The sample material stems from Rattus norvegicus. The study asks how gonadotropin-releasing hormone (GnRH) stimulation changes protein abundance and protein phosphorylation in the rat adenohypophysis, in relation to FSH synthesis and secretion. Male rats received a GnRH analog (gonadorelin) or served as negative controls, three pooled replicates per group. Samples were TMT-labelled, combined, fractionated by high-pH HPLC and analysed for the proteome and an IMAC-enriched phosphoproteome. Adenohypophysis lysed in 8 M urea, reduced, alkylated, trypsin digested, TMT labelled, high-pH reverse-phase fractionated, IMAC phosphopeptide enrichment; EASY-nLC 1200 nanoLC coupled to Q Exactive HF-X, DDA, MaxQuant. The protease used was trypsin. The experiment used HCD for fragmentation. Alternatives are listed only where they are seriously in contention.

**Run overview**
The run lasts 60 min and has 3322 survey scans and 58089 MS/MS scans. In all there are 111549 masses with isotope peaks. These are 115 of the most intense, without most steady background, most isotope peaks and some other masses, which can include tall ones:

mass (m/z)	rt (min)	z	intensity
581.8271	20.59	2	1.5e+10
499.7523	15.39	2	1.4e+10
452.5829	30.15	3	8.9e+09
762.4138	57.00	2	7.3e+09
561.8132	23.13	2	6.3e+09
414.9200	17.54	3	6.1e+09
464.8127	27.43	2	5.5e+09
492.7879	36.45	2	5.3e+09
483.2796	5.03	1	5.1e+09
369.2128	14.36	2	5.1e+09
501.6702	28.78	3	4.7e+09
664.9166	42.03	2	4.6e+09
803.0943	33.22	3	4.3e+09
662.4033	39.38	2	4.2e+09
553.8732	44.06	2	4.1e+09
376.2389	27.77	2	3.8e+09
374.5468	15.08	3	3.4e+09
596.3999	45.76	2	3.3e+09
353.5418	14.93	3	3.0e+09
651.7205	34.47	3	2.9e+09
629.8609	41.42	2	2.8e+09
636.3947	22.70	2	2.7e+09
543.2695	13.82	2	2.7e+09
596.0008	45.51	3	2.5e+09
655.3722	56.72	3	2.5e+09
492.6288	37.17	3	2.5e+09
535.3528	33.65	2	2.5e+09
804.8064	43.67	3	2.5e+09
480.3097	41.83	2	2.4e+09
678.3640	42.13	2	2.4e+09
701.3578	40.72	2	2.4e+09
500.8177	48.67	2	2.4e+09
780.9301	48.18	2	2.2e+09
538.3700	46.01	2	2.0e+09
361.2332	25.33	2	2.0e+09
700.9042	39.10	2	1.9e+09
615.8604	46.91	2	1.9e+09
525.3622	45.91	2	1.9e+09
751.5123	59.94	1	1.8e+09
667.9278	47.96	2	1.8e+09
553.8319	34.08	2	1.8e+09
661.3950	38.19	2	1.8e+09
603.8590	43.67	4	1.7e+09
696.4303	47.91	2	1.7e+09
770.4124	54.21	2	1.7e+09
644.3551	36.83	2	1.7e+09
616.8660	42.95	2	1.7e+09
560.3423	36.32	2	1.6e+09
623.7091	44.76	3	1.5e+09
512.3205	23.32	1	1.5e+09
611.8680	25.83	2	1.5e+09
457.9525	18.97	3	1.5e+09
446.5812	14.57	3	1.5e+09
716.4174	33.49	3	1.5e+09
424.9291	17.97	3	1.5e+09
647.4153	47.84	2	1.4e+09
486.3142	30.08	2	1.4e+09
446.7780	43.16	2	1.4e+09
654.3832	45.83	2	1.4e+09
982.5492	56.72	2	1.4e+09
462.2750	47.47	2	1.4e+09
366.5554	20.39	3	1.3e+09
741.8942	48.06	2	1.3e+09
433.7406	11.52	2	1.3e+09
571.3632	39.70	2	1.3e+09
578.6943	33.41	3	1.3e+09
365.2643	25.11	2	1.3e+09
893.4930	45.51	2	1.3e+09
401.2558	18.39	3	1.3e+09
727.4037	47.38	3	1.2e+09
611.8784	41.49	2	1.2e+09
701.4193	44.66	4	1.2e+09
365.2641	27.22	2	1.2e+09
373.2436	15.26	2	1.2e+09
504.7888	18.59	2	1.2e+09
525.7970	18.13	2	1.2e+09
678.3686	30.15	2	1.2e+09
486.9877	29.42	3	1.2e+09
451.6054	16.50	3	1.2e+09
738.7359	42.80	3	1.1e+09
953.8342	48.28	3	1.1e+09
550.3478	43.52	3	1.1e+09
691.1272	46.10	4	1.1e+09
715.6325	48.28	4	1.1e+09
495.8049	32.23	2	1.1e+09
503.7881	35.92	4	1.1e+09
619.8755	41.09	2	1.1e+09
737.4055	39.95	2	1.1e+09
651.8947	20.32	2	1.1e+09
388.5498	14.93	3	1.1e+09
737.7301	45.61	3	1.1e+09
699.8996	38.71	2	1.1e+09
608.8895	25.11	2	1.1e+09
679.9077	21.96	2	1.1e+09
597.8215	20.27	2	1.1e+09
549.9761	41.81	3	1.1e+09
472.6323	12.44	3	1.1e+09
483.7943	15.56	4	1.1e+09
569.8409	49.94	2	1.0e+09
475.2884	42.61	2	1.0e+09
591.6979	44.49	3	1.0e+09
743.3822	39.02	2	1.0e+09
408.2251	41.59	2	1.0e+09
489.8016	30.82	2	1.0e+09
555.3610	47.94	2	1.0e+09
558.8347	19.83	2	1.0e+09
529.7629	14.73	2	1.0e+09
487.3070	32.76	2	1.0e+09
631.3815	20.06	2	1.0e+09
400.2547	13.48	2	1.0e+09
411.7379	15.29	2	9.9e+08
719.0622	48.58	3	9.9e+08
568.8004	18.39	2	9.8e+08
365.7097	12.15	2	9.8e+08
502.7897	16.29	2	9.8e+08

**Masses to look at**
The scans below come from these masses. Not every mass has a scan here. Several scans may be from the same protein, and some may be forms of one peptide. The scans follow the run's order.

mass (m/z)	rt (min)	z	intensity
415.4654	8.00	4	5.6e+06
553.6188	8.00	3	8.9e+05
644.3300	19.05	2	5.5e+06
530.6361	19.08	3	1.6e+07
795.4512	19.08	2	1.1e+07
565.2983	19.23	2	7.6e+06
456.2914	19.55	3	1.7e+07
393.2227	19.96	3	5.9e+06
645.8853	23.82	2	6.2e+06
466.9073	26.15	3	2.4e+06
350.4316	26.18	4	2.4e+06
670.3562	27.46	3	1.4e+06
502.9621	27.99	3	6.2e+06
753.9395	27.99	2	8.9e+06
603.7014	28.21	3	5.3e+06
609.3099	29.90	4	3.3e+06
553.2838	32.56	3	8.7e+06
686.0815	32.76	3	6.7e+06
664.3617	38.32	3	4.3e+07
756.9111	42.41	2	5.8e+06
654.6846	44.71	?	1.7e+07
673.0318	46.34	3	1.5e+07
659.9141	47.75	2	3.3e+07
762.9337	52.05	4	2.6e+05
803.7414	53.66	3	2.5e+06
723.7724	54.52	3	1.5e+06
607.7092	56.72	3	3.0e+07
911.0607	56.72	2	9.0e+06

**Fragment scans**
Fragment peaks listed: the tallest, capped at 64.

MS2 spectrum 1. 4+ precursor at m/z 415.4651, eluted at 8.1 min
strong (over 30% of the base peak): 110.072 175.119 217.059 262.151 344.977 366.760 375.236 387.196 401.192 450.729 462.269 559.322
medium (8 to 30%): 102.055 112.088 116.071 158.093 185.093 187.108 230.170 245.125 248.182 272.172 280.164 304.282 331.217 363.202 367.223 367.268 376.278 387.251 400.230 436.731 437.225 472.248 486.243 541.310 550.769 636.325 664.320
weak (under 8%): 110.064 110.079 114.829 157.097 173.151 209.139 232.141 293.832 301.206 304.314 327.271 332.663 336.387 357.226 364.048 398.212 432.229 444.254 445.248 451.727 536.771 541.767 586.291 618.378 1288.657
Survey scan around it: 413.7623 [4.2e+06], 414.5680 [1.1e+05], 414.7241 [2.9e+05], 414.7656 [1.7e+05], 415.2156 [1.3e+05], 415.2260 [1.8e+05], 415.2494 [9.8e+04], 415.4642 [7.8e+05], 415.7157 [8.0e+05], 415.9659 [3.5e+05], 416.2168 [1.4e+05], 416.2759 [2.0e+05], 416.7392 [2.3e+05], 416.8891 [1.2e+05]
Peak annotations: y_1 = 175.119 | y_2 = 262.151 | y_3 = 375.236 | y_4 = 462.269 | y_5 = 559.322 | y_5(2+) = 280.164 | b_3 = 664.320 | b_3(2+) = 332.663 | b_4(2+) = 401.192 | b_5(2+) = 450.729 | b_6(2+) = 486.243 | b_7(2+) = 550.769 | y_1-NH3 = 158.093 | y_2-NH3 = 245.125 | y_3-H2O = 357.226 | y_4-H2O = 444.254 | y_4-NH3 = 445.248 | y_5-H2O = 541.310 | b_7-H2O(2+) = 541.767 | a_3 = 636.325 | internal-PS-CO = 157.097 | internal-PS = 185.093 | imm E = 102.055 | imm H = 110.072 | imm R-NH3 = 112.088 | whole tag = 230.170
Match: [TMT6plex]-HC[Carbamidomethyl]HHVAEPSLSR, almost certain, 99%
Protein: F-box/LRR-repeat protein 15 (Fbxl15, D4ABB4)

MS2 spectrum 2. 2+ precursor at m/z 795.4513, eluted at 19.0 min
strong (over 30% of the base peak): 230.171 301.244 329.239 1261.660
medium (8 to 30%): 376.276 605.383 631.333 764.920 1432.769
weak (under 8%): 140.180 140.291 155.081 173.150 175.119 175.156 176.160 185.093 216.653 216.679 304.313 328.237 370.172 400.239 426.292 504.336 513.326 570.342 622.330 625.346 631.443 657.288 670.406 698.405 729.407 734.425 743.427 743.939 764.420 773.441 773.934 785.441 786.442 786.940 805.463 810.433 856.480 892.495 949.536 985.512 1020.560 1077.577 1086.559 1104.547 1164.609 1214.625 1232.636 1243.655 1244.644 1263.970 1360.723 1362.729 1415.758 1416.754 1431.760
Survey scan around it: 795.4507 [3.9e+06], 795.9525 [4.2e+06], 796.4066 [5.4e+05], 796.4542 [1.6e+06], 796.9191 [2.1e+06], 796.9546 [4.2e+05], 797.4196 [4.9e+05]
Peak annotations: y_1 = 376.276 | y_2 = 504.336 | y_3 = 605.383 | y_4 = 734.425 | y_5 = 805.463 | y_6 = 892.495 | y_7 = 1020.560 | y_8 = 1077.577 | y_9 = 1164.609 | y_10 = 1261.660 | y_10(2+) = 631.333 | b_1 = 329.239 | b_2 = 426.292 | b_3 = 513.326 | b_4 = 570.342 | b_5 = 698.405 | b_6 = 785.441 | b_7 = 856.480 | b_8 = 985.512 | b_9 = 1086.559 | b_10 = 1214.625 | y_10-H2O = 1243.655 | y_10-NH3 = 1244.644 | y_10-H2O(2+) = 622.330 | a_1 = 301.244 | a_5 = 670.406 | precursor-H2O(2+) = 786.442 | precursor-NH3(2+) = 786.940 | internal-PS = 185.093 | internal-PSGQ = 370.172 | whole tag = 230.171
Match: [TMT6plex]-VPSGQSAETQK[TMT6plex], almost certain, 99%
Protein: N-alpha-acetyltransferase 50 (Naa50, A0A8I5ZQ10)

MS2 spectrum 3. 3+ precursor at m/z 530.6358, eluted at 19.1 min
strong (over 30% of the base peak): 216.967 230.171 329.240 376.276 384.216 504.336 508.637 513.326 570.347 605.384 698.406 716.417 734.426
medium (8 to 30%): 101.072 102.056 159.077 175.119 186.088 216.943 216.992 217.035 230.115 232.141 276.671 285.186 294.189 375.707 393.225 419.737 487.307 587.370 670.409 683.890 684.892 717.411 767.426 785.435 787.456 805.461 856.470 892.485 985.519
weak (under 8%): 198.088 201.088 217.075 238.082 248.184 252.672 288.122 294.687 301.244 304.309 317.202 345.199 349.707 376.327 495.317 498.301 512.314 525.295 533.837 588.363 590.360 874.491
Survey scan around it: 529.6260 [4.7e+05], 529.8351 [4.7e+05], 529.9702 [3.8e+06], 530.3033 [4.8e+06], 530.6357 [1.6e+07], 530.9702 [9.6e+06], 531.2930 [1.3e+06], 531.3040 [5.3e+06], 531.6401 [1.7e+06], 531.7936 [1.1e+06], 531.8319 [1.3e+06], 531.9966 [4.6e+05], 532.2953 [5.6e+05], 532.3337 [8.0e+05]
The same neutral mass as scan 2, at another charge and at about the same time. The peaks in common include that scan's b_6, b_7, b_8, y_1, y_2, y_3, y_4 and y_5.
Peak annotations: y_1 = 376.276 | y_2 = 504.336 | y_2(2+) = 252.672 | y_3 = 605.384 | y_4 = 734.426 | y_5 = 805.461 | b_1 = 329.240 | b_3 = 513.326 | b_4 = 570.347 | b_5 = 698.406 | b_6 = 785.435 | b_7 = 856.470 | b_8 = 985.519 | y_2-NH3 = 487.307 | y_3-H2O = 587.370 | y_3-NH3 = 588.363 | y_3-H2O(2+) = 294.189 | y_4-H2O = 716.417 | y_5-H2O = 787.456 | y_6-H2O = 874.491 | b_3-H2O = 495.317 | b_6-H2O = 767.426 | a_1 = 301.244 | a_5 = 670.409 | internal-SA = 159.077 | internal-GQ = 186.088 | internal-AE = 201.088 | internal-TQ = 230.115 | internal-SAE = 288.122 | imm Q = 101.072 | imm E = 102.056 | whole tag = 230.171
Match: [TMT6plex]-VPSGQSAETQK[TMT6plex], almost certain, 99%
Protein: N-alpha-acetyltransferase 50 (Naa50, A0A8I5ZQ10)

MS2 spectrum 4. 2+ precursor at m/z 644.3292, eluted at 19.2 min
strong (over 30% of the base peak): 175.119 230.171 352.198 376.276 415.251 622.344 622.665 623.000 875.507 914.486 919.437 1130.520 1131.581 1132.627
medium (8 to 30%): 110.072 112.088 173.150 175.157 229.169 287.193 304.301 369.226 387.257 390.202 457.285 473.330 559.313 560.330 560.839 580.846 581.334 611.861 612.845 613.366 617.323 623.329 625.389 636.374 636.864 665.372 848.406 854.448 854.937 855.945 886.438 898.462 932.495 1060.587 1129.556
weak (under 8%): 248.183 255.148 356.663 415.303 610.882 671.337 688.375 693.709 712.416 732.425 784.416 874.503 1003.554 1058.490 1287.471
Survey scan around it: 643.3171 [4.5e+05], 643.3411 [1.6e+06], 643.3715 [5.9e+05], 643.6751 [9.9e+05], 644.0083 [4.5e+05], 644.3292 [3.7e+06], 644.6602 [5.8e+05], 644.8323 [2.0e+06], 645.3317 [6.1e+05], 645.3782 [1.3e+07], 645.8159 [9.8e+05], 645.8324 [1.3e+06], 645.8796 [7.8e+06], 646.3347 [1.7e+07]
Peak annotations: y_1 = 175.119 | y_3 = 369.226 | y_6 = 671.337 | y_7 = 784.416 | y_8 = 898.462 | b_1 = 390.202 | b_3 = 617.323 | b_4 = 688.375 | b_5 = 848.406 | b_6 = 919.437 | y_2-NH3 = 255.148 | y_3-NH3 = 352.198 | imm R-NH3 = 112.088 | whole tag = 230.171
Match: [TMT6plex]-C[Carbamidomethyl]NLAC[Carbamidomethyl]APPR, highly likely, 90%
Protein: Large proline-rich protein BAG6 (Bag6, Q6MG49)

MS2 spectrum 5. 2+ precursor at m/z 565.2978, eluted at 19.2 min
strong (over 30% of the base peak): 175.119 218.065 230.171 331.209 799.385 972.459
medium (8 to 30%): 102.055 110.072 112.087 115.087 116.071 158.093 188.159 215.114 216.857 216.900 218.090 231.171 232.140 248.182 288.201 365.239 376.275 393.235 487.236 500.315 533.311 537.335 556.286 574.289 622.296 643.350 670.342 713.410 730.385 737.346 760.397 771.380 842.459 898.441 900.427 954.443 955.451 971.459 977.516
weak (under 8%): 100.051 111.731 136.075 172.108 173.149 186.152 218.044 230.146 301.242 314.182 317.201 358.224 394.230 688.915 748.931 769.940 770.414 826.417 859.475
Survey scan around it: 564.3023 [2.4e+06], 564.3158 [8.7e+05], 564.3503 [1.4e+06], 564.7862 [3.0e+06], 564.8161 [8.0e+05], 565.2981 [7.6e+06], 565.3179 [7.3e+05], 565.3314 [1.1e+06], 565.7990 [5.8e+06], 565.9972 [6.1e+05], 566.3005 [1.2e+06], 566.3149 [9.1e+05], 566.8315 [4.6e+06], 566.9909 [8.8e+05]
Peak annotations: y_1 = 175.119 | y_2 = 232.140 | y_3 = 331.209 | y_5 = 574.289 | y_6 = 737.346 | b_1 = 393.235 | b_3 = 670.342 | b_4 = 799.385 | b_5 = 898.441 | y_1-NH3 = 158.093 | y_2-NH3 = 215.114 | y_3-NH3 = 314.182 | a_1 = 365.239 | precursor-H2O(2+) = 556.286 | imm E = 102.055 | imm R-NH3 = 112.087 | imm Y = 136.075 | whole tag = 230.171
Match: [TMT6plex]-YYNEVGR, highly likely, 95%
Protein: Ferrochelatase (Fech, A0A8I6GEM4)

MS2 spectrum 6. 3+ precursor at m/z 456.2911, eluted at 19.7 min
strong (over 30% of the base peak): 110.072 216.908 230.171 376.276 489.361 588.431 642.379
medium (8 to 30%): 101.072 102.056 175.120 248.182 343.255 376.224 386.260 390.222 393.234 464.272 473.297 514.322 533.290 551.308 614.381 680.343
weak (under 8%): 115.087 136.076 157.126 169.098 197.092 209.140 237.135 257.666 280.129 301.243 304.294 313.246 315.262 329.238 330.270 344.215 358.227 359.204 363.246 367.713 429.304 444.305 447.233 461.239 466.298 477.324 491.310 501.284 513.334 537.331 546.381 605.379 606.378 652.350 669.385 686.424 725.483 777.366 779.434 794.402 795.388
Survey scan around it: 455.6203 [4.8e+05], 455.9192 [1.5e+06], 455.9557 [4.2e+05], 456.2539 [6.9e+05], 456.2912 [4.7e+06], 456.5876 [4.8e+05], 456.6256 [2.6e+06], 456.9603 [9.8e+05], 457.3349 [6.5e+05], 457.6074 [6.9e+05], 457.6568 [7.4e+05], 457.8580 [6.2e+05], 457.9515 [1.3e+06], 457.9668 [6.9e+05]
Peak annotations: y_1 = 376.276 | y_2 = 489.361 | y_3 = 588.431 | y_4 = 725.483 | y_4(2+) = 363.246 | y_6(2+) = 491.310 | b_2 = 386.260 | b_3 = 514.322 | b_4 = 642.379 | b_5 = 779.434 | b_5(2+) = 390.222 | a_4 = 614.381 | internal-HV-CO = 209.140 | internal-HV = 237.135 | imm Q = 101.072 | imm H = 110.072 | whole tag = 230.171
Match: [TMT6plex]-GVQQHVLK[TMT6plex], almost certain, 99%
Protein: Ras GTPase-activating protein 1 (Rasa1, P50904)

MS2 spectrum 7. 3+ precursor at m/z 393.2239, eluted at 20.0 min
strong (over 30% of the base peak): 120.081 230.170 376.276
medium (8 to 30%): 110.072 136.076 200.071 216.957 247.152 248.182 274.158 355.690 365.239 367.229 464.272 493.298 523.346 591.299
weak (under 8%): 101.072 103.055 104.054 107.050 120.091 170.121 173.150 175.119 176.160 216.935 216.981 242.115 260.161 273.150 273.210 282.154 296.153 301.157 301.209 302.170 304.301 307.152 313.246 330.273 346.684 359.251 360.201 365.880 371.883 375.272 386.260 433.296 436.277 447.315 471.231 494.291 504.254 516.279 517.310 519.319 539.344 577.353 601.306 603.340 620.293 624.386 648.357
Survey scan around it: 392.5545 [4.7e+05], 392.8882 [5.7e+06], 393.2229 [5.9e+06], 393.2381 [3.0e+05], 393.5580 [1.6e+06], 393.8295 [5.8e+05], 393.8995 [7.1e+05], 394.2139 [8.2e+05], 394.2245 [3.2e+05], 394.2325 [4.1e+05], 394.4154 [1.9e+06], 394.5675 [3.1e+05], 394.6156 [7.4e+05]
Peak annotations: none made
Match: no peptide assigned

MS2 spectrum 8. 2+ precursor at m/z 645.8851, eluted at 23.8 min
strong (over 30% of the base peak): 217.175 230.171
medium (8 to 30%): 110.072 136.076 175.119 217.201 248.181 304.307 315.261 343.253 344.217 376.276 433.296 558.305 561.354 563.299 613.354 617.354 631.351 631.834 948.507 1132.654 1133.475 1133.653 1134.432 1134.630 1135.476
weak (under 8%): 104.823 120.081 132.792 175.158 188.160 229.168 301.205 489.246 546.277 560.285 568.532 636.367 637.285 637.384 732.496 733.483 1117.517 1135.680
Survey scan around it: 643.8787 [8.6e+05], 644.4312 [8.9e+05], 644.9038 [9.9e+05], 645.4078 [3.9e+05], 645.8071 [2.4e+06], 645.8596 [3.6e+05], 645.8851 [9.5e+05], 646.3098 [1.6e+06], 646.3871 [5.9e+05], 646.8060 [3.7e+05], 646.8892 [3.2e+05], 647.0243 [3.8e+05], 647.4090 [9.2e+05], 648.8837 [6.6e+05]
Peak annotations: y_1 = 376.276 | y_2 = 433.296 | y_3 = 561.354 | y_6 = 948.507 | b_1 = 343.253 | b_3 = 631.351 | a_1 = 315.261 | whole tag = 230.171
Match: [TMT6plex]-IC[Carbamidomethyl]QVQGK[TMT6plex], more likely than not, 65%
Protein: SMEK homolog 1 (Ppp4r3a, A0A8I6AS21), if the peptide is right

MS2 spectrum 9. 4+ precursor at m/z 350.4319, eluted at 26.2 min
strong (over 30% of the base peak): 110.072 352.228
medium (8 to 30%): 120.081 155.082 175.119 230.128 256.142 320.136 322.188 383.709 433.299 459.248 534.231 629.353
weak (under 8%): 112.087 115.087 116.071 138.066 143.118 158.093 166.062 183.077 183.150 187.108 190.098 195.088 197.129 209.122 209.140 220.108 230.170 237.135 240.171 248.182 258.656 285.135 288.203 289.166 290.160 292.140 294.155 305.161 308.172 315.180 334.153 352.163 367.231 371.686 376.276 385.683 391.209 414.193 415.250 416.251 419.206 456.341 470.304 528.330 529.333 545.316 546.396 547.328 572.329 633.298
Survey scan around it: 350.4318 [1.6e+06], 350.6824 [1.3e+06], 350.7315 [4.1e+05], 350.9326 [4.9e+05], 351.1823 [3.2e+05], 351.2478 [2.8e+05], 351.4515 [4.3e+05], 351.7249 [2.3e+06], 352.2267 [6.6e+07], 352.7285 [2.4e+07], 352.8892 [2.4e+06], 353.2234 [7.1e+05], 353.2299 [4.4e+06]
Peak annotations: y_1 = 175.119 | y_4(2+) = 305.161 | y_6(2+) = 414.193 | b_3 = 459.248 | b_4 = 572.329 | y_1-NH3 = 158.093 | imm R-NH3 = 112.087 | whole tag = 230.170
Match: [TMT6plex]-GGDLM[Oxidation]AYDRR, highly likely, 90%
Protein: Heterogeneous nuclear ribonucleoprotein K (Hnrnpk, P61980)

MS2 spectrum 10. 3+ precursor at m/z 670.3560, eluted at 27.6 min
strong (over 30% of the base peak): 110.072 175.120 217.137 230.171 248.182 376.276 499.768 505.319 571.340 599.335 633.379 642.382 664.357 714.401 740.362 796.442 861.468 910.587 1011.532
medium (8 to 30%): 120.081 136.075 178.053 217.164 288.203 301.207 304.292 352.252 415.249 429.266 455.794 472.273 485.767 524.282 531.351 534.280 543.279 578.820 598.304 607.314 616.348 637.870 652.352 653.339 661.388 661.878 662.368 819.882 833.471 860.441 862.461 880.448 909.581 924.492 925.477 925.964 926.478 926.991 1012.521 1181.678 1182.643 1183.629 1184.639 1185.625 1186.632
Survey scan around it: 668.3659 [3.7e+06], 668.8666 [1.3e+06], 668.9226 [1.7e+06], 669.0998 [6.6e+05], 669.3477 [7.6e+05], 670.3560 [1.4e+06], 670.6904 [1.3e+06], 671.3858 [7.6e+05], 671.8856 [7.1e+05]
Peak annotations: y_1 = 376.276 | y_2 = 505.319 | y_3 = 633.379 | y_4 = 796.442 | y_5 = 924.492 | y_6 = 1011.532 | b_4 = 714.401 | b_5 = 861.468 | b_6(2+) = 499.768 | b_7(2+) = 543.279 | b_8(2+) = 607.314 | y_3-NH3 = 616.348 | b_7-H2O(2+) = 534.280 | b_8-H2O(2+) = 598.304 | a_5 = 833.471 | precursor-H2O(3+) = 664.357 | imm H = 110.072 | imm F = 120.081 | imm Y = 136.075 | whole tag = 230.171
Match: [TMT6plex]-NLQEFHSQYQEK[TMT6plex], almost certain, 98%
Protein: Phosphatidylinositol 3-kinase regulatory subunit gamma (Pik3r3, Q63789)

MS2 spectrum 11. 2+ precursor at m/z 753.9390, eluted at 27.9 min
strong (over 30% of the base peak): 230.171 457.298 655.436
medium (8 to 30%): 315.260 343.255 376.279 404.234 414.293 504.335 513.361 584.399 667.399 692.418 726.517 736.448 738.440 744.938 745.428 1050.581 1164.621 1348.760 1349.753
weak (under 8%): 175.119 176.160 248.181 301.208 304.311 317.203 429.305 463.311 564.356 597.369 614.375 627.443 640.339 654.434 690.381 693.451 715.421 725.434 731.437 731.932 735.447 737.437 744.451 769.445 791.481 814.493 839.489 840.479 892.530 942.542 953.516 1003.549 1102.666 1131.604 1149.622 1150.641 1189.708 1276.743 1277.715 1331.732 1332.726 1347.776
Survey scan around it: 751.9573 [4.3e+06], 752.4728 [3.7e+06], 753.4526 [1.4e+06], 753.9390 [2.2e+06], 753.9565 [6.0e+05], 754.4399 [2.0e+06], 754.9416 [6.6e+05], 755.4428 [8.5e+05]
Peak annotations: y_1 = 376.279 | y_2 = 504.335 | y_3 = 667.399 | y_4 = 738.440 | y_5 = 839.489 | y_6 = 953.516 | y_7 = 1050.581 | y_8 = 1164.621 | b_1 = 343.255 | b_2 = 457.298 | b_5 = 769.445 | b_6 = 840.479 | b_7 = 1003.549 | b_8 = 1131.604 | a_1 = 315.260 | a_2 = 429.305 | precursor-H2O(2+) = 744.938 | precursor-NH3(2+) = 745.428 | whole tag = 230.171
Match: [TMT6plex]-INPNTAYQK[TMT6plex], almost certain, 99%
Protein: SMEK homolog 1 (Ppp4r3a, A0A8I6AS21)

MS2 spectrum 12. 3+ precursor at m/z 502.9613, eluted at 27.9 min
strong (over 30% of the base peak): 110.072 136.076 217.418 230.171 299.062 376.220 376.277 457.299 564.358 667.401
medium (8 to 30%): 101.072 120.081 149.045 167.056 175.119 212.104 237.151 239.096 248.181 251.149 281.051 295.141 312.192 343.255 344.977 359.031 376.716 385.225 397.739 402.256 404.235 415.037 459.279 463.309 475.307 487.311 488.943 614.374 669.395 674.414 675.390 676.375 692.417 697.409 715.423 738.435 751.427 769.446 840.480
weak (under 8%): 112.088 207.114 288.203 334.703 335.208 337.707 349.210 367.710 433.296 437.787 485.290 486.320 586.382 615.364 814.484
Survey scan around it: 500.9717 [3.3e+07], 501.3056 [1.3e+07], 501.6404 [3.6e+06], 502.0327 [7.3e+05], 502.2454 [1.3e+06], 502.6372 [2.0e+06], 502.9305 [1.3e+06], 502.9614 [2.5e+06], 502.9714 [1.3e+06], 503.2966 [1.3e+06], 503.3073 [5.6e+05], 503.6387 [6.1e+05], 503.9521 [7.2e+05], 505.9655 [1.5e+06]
The same neutral mass as scan 11, in a different charge state and at about the same time. Recurring here: scan 11's b_1, b_2, b_5, b_6, y_1, y_3 and y_4.
Peak annotations: y_1 = 376.277 | y_3 = 667.401 | y_4 = 738.435 | b_1 = 343.255 | b_2 = 457.299 | b_5 = 769.446 | b_6 = 840.480 | y_2-NH3 = 487.311 | b_5-H2O = 751.427 | imm Q = 101.072 | imm Y = 136.076 | whole tag = 230.171
Match: [TMT6plex]-INPNTAYQK[TMT6plex], almost certain, 99%
Protein: SMEK homolog 1 (Ppp4r3a, A0A8I6AS21)

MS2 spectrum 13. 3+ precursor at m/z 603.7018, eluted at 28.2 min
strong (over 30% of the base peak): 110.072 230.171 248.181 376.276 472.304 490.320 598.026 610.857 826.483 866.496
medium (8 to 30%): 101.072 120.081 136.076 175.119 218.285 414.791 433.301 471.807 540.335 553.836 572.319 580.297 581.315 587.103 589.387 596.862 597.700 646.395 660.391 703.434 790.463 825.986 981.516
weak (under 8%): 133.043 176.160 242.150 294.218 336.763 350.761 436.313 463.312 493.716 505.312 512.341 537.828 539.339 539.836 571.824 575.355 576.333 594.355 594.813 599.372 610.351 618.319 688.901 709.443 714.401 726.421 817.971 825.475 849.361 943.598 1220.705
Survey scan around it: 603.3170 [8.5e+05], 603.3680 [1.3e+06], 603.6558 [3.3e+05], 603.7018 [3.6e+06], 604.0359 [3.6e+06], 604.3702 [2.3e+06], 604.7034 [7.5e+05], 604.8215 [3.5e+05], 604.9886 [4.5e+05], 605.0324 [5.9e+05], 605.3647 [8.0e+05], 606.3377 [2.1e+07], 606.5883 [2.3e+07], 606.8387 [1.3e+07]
Peak annotations: y_1 = 376.276 | y_2 = 433.301 | y_3 = 490.320 | y_4 = 589.387 | y_5 = 703.434 | y_6 = 866.496 | y_7 = 981.516 | b_1(2+) = 294.218 | b_2(2+) = 350.761 | b_3(2+) = 414.791 | b_4 = 943.598 | b_4(2+) = 472.304 | b_5(2+) = 553.836 | b_6 = 1220.705 | b_6(2+) = 610.857 | b_7(2+) = 660.391 | b_8(2+) = 688.901 | precursor-H2O(3+) = 597.700 | precursor-NH3(3+) = 598.026 | internal-LQ = 242.150 | imm Q = 101.072 | imm Y = 136.076 | whole tag = 230.171
Match: [TMT6plex]-K[TMT6plex]LQDYNVGGK[TMT6plex], almost certain, 99%
Protein: Large proline-rich protein BAG6 (Bag6, Q6MG49)

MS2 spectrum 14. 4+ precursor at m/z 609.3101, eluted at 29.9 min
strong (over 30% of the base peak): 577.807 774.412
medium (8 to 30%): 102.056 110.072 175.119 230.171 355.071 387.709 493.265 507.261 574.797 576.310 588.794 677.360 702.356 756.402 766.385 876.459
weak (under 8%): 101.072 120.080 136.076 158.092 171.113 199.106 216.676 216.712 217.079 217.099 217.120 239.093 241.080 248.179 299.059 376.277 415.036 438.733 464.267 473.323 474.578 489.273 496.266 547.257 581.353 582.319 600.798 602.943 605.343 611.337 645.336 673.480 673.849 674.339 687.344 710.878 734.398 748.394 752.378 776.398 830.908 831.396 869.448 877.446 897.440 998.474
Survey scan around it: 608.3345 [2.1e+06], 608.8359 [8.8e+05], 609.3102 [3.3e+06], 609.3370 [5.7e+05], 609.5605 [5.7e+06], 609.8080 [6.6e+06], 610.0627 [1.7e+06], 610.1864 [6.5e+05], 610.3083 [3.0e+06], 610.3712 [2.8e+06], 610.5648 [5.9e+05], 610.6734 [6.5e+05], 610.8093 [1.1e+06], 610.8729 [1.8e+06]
Peak annotations: y_1 = 175.119 | y_4 = 489.273 | y_5 = 576.310 | y_6 = 677.360 | y_7 = 774.412 | y_7(2+) = 387.709 | b_2 = 464.267 | b_3 = 611.337 | b_4 = 748.394 | b_5 = 876.459 | b_5(2+) = 438.733 | b_6(2+) = 507.261 | b_7(2+) = 588.794 | b_8(2+) = 645.336 | b_9(2+) = 673.849 | b_10(2+) = 702.356 | b_11(2+) = 766.385 | b_12(2+) = 830.908 | y_1-NH3 = 158.092 | y_7-H2O = 756.402 | internal-LG = 171.113 | internal-PT = 199.106 | imm Q = 101.072 | imm E = 102.056 | imm H = 110.072 | imm F = 120.080 | imm Y = 136.076 | whole tag = 230.171
Match: [TMT6plex]-SFFHQHYLGGQEPTSSNIR, almost certain, 99%
Protein: Large proline-rich protein BAG6 (Bag6, Q6MG49)

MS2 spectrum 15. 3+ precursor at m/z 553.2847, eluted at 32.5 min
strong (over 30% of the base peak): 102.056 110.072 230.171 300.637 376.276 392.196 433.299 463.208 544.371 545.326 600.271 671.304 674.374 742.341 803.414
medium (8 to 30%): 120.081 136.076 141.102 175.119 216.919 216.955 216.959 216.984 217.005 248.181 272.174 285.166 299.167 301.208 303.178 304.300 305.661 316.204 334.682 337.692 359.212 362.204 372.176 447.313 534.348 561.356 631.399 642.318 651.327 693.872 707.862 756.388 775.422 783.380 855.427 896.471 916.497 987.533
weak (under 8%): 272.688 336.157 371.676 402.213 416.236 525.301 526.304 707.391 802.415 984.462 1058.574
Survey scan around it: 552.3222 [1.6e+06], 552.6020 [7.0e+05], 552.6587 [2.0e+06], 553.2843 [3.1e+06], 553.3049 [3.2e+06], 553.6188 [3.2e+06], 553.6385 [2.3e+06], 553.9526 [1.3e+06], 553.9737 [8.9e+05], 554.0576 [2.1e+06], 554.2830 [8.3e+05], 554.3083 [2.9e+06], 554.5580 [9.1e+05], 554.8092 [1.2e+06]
Peak annotations: y_1 = 175.119 | y_3 = 303.178 | y_4 = 463.208 | y_5 = 600.271 | y_5(2+) = 300.637 | y_6 = 671.304 | y_6(2+) = 336.157 | y_7 = 742.341 | y_7(2+) = 371.676 | y_8 = 855.427 | y_9 = 984.462 | b_1 = 301.208 | b_3 = 545.326 | b_4 = 674.374 | b_5 = 803.414 | b_6 = 916.497 | b_7 = 987.533 | b_8 = 1058.574 | y_3-H2O = 285.166 | a_5 = 775.422 | internal-EEI = 372.176 | imm E = 102.056 | imm H = 110.072 | imm F = 120.081 | whole tag = 230.171
Match: [TMT6plex]-APFEEIAAHC[Carbamidomethyl]GAR, almost certain, 99%
Protein: EFR3 homolog B (Efr3b, A0A8I5ZM57)

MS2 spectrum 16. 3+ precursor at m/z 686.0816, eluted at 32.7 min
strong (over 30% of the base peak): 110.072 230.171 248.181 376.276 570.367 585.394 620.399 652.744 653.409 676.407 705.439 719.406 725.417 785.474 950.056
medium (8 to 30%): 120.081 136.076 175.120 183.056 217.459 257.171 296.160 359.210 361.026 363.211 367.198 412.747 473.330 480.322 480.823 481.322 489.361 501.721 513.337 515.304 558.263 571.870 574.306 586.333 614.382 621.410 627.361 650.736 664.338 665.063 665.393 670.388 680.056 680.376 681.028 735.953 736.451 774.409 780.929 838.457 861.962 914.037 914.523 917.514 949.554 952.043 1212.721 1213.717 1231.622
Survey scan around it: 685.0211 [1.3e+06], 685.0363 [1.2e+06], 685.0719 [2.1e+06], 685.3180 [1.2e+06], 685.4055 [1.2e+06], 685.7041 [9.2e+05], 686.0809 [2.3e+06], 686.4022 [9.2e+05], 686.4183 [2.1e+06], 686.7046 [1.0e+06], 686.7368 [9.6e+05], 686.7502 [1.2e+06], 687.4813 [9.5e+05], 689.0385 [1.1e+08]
Peak annotations: y_1 = 376.276 | y_4 = 705.439 | y_6 = 917.514 | y_9(2+) = 735.953 | b_1 = 359.210 | b_3 = 586.333 | b_6(2+) = 570.367 | b_8(2+) = 676.407 | b_4-H2O = 665.393 | whole tag = 230.171 | y_9(2+)+i = 736.451
Match: [TMT6plex]-ENLPVK[TMT6plex]PDTVEK[TMT6plex], highly likely, 90%
Protein: DENN domain containing 6A (Dennd6a, D4A544)

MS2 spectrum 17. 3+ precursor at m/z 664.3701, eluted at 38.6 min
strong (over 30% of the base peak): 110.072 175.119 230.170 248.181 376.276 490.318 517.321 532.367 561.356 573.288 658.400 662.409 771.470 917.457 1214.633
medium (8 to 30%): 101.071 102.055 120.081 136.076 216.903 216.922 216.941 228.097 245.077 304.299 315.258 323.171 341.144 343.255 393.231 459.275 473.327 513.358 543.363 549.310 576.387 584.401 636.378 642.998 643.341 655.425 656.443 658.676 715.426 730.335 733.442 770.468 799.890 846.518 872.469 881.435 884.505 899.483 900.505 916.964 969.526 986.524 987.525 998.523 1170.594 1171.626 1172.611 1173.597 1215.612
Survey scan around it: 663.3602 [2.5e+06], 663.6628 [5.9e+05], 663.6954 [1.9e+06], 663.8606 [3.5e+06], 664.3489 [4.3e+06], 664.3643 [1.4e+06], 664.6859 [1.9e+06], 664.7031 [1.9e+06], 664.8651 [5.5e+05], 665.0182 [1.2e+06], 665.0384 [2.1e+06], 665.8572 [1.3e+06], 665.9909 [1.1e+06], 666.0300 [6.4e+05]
Peak annotations: y_1 = 376.276 | y_2 = 490.318 | y_3 = 561.356 | y_4 = 662.409 | y_5 = 733.442 | y_6 = 846.518 | b_3 = 543.363 | b_4 = 658.400 | b_6 = 884.505 | b_7 = 998.523 | y_5-H2O = 715.426 | internal-PEN = 341.144 | imm E = 102.055 | whole tag = 230.170
Match: [TMT6plex]-TLVDPENM[Oxidation]LATANK[TMT6plex], almost certain, 98%
Protein: SMEK homolog 1 (Ppp4r3a, A0A8I6AS21)

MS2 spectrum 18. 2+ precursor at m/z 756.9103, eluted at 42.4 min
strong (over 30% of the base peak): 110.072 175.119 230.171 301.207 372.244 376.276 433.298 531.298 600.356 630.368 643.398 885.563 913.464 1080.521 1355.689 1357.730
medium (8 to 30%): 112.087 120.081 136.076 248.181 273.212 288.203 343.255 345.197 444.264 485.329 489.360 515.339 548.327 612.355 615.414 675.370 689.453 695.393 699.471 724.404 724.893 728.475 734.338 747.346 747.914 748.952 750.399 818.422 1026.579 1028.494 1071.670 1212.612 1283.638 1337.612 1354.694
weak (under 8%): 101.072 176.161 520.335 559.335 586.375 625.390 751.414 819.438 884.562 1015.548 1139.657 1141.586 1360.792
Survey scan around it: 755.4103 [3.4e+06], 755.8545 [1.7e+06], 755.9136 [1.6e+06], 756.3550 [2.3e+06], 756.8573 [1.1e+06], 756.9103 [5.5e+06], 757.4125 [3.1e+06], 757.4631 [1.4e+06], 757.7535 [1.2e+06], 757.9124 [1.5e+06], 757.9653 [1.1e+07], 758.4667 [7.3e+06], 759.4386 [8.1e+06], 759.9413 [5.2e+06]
Peak annotations: y_1 = 376.276 | y_2 = 433.298 | y_3 = 548.327 | y_4 = 695.393 | y_5 = 913.464 | y_8 = 1212.612 | b_1 = 301.207 | b_2 = 372.244 | b_4 = 600.356 | b_5 = 818.422 | b_7 = 1080.521 | y_3-NH3 = 531.298 | a_1 = 273.212 | imm F = 120.081 | whole tag = 230.171
Match: [TMT6plex]-AAVEW[Dioxidation]FDGK[TMT6plex], highly likely, 90%
Protein: EWS RNA-binding protein 1 (Ewsr1, A0A140UHY3)

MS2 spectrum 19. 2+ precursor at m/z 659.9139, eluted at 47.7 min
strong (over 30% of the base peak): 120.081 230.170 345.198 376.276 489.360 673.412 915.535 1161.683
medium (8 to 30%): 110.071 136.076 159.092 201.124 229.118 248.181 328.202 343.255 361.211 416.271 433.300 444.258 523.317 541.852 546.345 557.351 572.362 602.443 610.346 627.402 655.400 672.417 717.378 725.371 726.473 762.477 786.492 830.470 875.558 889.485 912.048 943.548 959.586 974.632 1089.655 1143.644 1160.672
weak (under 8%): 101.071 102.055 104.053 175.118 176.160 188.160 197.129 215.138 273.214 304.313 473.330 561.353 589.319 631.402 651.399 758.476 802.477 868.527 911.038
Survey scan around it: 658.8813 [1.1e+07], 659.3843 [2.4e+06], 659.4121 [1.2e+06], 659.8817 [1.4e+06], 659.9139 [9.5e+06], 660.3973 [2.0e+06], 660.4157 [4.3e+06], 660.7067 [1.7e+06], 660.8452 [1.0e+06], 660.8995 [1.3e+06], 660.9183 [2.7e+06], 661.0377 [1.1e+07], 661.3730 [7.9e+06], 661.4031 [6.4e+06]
Peak annotations: y_1 = 376.276 | y_2 = 489.360 | y_3 = 602.443 | y_4 = 762.477 | y_5 = 875.558 | y_6 = 974.632 | b_1 = 345.198 | b_3 = 557.351 | b_4 = 717.378 | b_5 = 830.470 | b_6 = 943.548 | a_2 = 416.271 | precursor-NH3(2+) = 651.399 | whole tag = 230.170
Match: [TMT6plex]-DVLC[Carbamidomethyl]LIK[TMT6plex], almost certain, 99%
Protein: Nucleoporin 160 (Nup160, D3ZBL6)

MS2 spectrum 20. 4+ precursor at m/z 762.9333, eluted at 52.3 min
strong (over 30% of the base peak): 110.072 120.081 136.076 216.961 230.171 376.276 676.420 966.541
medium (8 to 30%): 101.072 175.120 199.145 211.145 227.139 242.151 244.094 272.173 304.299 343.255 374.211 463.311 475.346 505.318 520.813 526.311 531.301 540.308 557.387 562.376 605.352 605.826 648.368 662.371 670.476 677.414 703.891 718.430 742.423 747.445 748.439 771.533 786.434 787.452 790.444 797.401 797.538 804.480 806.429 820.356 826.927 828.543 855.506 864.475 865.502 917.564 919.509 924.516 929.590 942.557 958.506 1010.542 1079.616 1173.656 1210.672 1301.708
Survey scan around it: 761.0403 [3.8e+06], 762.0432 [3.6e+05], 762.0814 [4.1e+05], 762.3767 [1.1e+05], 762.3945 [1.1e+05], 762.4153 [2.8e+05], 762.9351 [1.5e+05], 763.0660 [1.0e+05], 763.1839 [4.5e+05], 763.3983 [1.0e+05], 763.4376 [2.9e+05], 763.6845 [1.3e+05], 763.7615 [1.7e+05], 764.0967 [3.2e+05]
Peak annotations: y_1 = 376.276 | y_2 = 475.346 | y_3 = 562.376 | y_4 = 676.420 | y_5 = 804.480 | y_6 = 917.564 | b_1 = 343.255 | b_3 = 557.387 | b_4 = 670.476 | b_6 = 828.543 | b_7 = 929.590 | b_9 = 1173.656 | b_10 = 1301.708 | y_5-NH3 = 787.452 | y_13-H2O(2+) = 865.502 | imm Q = 101.072 | imm Y = 136.076 | whole tag = 230.171
Match: [TMT6plex]-IITITGTQ[Deamidated]DQIQNAQYLLQNSVK[TMT6plex], highly likely, 85% or [TMT6plex]-IITITGTQDQ[Deamidated]IQNAQYLLQNSVK[TMT6plex], less likely, 10%
Same sequence; the site is what is uncertain.
Protein: Heterogeneous nuclear ribonucleoprotein K (Hnrnpk, P61980)

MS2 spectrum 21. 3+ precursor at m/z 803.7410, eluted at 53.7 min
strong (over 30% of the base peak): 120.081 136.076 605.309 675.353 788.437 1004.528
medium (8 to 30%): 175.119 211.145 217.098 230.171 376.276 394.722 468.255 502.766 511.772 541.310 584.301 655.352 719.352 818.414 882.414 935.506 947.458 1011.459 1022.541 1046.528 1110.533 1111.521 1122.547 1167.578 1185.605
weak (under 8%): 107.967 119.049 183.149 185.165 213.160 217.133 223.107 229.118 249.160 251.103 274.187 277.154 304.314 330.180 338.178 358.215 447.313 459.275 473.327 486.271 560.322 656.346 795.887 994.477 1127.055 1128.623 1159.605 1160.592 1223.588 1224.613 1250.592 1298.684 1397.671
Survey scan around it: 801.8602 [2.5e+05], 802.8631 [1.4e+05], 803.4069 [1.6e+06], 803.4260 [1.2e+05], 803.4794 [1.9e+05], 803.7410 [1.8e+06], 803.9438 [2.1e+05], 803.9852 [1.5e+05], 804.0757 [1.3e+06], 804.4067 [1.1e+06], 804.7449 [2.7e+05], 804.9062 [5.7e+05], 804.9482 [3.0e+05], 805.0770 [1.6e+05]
Peak annotations: y_1 = 175.119 | y_2 = 274.187 | y_5 = 605.309 | y_6 = 719.352 | y_7 = 882.414 | y_8 = 1011.459 | y_9 = 1110.533 | b_3 = 459.275 | b_4 = 560.322 | b_5 = 675.353 | b_6 = 788.437 | b_7 = 935.506 | b_8 = 1022.541 | b_9 = 1185.605 | b_10 = 1298.684 | y_5-CH4SO = 541.310 | y_6-CH4SO = 655.352 | y_7-CH4SO = 818.414 | y_8-CH4SO = 947.458 | y_9-CH4SO = 1046.528 | y_10-CH4SO = 1159.605 | b_8-H2O = 1004.528 | internal-LV-CO = 185.165 | internal-LV = 213.160 | internal-SY-CO = 223.107 | internal-DI = 229.118 | internal-YL-CO = 249.160 | internal-SY = 251.103 | internal-YL = 277.154 | imm F = 120.081 | imm Y = 136.076 | whole tag = 230.171
Match: [TMT6plex]-SAATDIFSYLVEYNPSM[Oxidation]VR selected as M+1, highly likely, 85% or [TMT6plex]-SAATDIFSYLVEYNP[Oxidation]SMVR selected as M+1, less likely, 10%
Same sequence; the site is what is uncertain.
Protein: SMEK homolog 1 (Ppp4r3a, A0A8I6AS21)

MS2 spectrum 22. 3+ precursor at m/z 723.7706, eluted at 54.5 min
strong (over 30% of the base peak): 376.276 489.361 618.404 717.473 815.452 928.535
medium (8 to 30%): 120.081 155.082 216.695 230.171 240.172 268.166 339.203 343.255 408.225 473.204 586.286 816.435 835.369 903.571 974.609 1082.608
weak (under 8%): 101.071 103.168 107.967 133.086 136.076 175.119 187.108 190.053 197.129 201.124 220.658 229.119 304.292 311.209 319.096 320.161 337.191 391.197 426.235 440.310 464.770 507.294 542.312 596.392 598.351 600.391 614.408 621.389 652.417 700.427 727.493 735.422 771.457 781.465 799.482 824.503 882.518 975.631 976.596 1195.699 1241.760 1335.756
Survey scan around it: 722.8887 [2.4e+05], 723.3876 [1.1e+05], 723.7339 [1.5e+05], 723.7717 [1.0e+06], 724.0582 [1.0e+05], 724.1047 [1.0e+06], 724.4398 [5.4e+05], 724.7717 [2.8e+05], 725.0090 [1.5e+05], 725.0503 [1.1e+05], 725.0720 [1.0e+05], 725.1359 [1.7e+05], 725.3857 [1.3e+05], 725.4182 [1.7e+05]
Peak annotations: y_1 = 376.276 | y_2 = 489.361 | y_3 = 618.404 | y_4 = 717.473 | y_6 = 903.571 | y_7 = 974.609 | y_10 = 1241.760 | y_10(2+) = 621.389 | b_1 = 343.255 | b_2 = 440.310 | b_4 = 700.427 | b_5 = 815.452 | b_6 = 928.535 | b_8 = 1082.608 | b_9 = 1195.699 | y_3-H2O = 600.391 | b_11-H2O = 1335.756 | internal-PG = 155.082 | internal-SV = 187.108 | internal-DI-CO = 201.124 | internal-DI = 229.119 | internal-IPG = 268.166 | internal-PGIA = 339.203 | internal-PGIAS = 426.235 | internal-PPYD = 473.204 | internal-PPYDI = 586.286 | imm Y = 136.076 | whole tag = 230.171
Match: [TMT6plex]-LPPYDIPGIASVVELK[TMT6plex], almost certain, 99%
Protein: Nucleoporin 160 (Nup160, D3ZBL6)

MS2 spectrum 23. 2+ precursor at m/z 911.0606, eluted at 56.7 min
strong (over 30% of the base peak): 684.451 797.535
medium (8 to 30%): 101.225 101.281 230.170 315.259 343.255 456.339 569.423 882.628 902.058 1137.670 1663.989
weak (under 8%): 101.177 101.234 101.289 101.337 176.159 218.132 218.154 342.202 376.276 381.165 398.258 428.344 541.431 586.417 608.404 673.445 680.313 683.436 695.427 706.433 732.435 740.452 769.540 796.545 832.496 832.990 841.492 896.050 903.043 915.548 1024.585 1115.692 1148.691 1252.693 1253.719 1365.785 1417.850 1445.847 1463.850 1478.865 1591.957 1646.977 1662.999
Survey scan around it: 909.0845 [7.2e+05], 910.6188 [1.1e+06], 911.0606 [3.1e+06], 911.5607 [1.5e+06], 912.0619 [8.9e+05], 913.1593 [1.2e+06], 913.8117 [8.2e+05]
Peak annotations: y_1 = 376.276 | y_3 = 586.417 | y_4 = 673.445 | y_7 = 1024.585 | y_8 = 1137.670 | y_9 = 1252.693 | y_10 = 1365.785 | y_11 = 1478.865 | b_1 = 343.255 | b_2 = 456.339 | b_3 = 569.423 | b_4 = 684.451 | b_5 = 797.535 | b_11 = 1445.847 | a_1 = 315.259 | a_2 = 428.344 | a_3 = 541.431 | a_5 = 769.540 | a_11 = 1417.850 | precursor-H2O(2+) = 902.058 | internal-ILD = 342.202 | whole tag = 230.170
Match: [TMT6plex]-IILDLISESPIK[TMT6plex] and a sodium ion in place of a proton (+21.982 Da), position not fixed by the fragments, highly likely, 90%
Protein: Heterogeneous nuclear ribonucleoprotein K (Hnrnpk, P61980)

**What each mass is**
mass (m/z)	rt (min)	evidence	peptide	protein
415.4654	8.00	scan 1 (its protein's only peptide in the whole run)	[TMT6plex]-HC[Carbamidomethyl]HHVAEPSLSR	Fbxl15 (rests on one peptide)
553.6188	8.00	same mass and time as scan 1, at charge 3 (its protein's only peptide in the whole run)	[TMT6plex]-HC[Carbamidomethyl]HHVAEPSLSR	Fbxl15 (rests on one peptide)
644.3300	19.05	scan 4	[TMT6plex]-C[Carbamidomethyl]NLAC[Carbamidomethyl]APPR	Bag6
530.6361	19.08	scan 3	[TMT6plex]-VPSGQSAETQK[TMT6plex]	Naa50
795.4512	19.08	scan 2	[TMT6plex]-VPSGQSAETQK[TMT6plex]	Naa50
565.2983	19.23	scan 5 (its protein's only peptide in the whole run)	[TMT6plex]-YYNEVGR	Fech (rests on one peptide)
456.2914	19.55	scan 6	[TMT6plex]-GVQQHVLK[TMT6plex]	Rasa1
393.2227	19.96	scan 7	no label	-
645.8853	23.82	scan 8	[TMT6plex]-IC[Carbamidomethyl]QVQGK[TMT6plex] (uncertain)	Ppp4r3a, if the peptide is right
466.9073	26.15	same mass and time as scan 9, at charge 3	[TMT6plex]-GGDLM[Oxidation]AYDRR	Hnrnpk
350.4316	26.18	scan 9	[TMT6plex]-GGDLM[Oxidation]AYDRR	Hnrnpk
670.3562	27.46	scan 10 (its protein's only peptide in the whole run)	[TMT6plex]-NLQEFHSQYQEK[TMT6plex]	Pik3r3 (rests on one peptide)
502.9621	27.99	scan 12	[TMT6plex]-INPNTAYQK[TMT6plex]	Ppp4r3a
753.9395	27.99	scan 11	[TMT6plex]-INPNTAYQK[TMT6plex]	Ppp4r3a
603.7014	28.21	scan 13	[TMT6plex]-K[TMT6plex]LQDYNVGGK[TMT6plex]	Bag6
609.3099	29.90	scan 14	[TMT6plex]-SFFHQHYLGGQEPTSSNIR	Bag6
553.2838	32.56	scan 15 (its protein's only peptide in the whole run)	[TMT6plex]-APFEEIAAHC[Carbamidomethyl]GAR	Efr3b (rests on one peptide)
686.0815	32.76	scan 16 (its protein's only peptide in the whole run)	[TMT6plex]-ENLPVK[TMT6plex]PDTVEK[TMT6plex]	Dennd6a (rests on one peptide)
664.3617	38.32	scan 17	[TMT6plex]-TLVDPENM[Oxidation]LATANK[TMT6plex]	Ppp4r3a
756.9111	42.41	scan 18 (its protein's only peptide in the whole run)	[TMT6plex]-AAVEW[Dioxidation]FDGK[TMT6plex]	Ewsr1 (rests on one peptide)
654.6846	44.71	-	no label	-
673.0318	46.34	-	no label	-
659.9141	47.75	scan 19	[TMT6plex]-DVLC[Carbamidomethyl]LIK[TMT6plex]	Nup160
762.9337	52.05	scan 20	[TMT6plex]-IITITGTQ[Deamidated]DQIQNAQYLLQNSVK[TMT6plex] (site uncertain)	Hnrnpk
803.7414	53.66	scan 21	[TMT6plex]-SAATDIFSYLVEYNPSM[Oxidation]VR selected as M+1 (site uncertain)	Ppp4r3a
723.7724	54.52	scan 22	[TMT6plex]-LPPYDIPGIASVVELK[TMT6plex]	Nup160
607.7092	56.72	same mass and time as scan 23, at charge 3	[TMT6plex]-IILDLISESPIK[TMT6plex] with a sodium ion in place of a proton (+21.982 Da) (unlocalised)	Hnrnpk
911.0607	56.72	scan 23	[TMT6plex]-IILDLISESPIK[TMT6plex] with a sodium ion in place of a proton (+21.982 Da) (unlocalised)	Hnrnpk

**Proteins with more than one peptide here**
- Scans 4, 13 and 14: 3 peptides of Large proline-rich protein BAG6 (Bag6, Q6MG49). These scans cover residues 71-80, 340-348 and 801-819 of its 1146 residues.
- Scans 9, 20 and 23: 3 peptides of Heterogeneous nuclear ribonucleoprotein K (Hnrnpk, P61980). These scans cover residues 208-219, 317-326 and 434-456 of its 463 residues.
- Scans 11, 12, 17 and 21: 3 peptides of SMEK homolog 1 (Ppp4r3a, A0A8I6AS21). These scans cover residues 56-64, 379-397 and 454-467 of its 833 residues. Scan 8 may belong here too.
- Scans 19 and 22: 2 peptides of Nucleoporin 160 (Nup160, D3ZBL6). These scans cover residues 209-224 and 572-578 of its 1406 residues.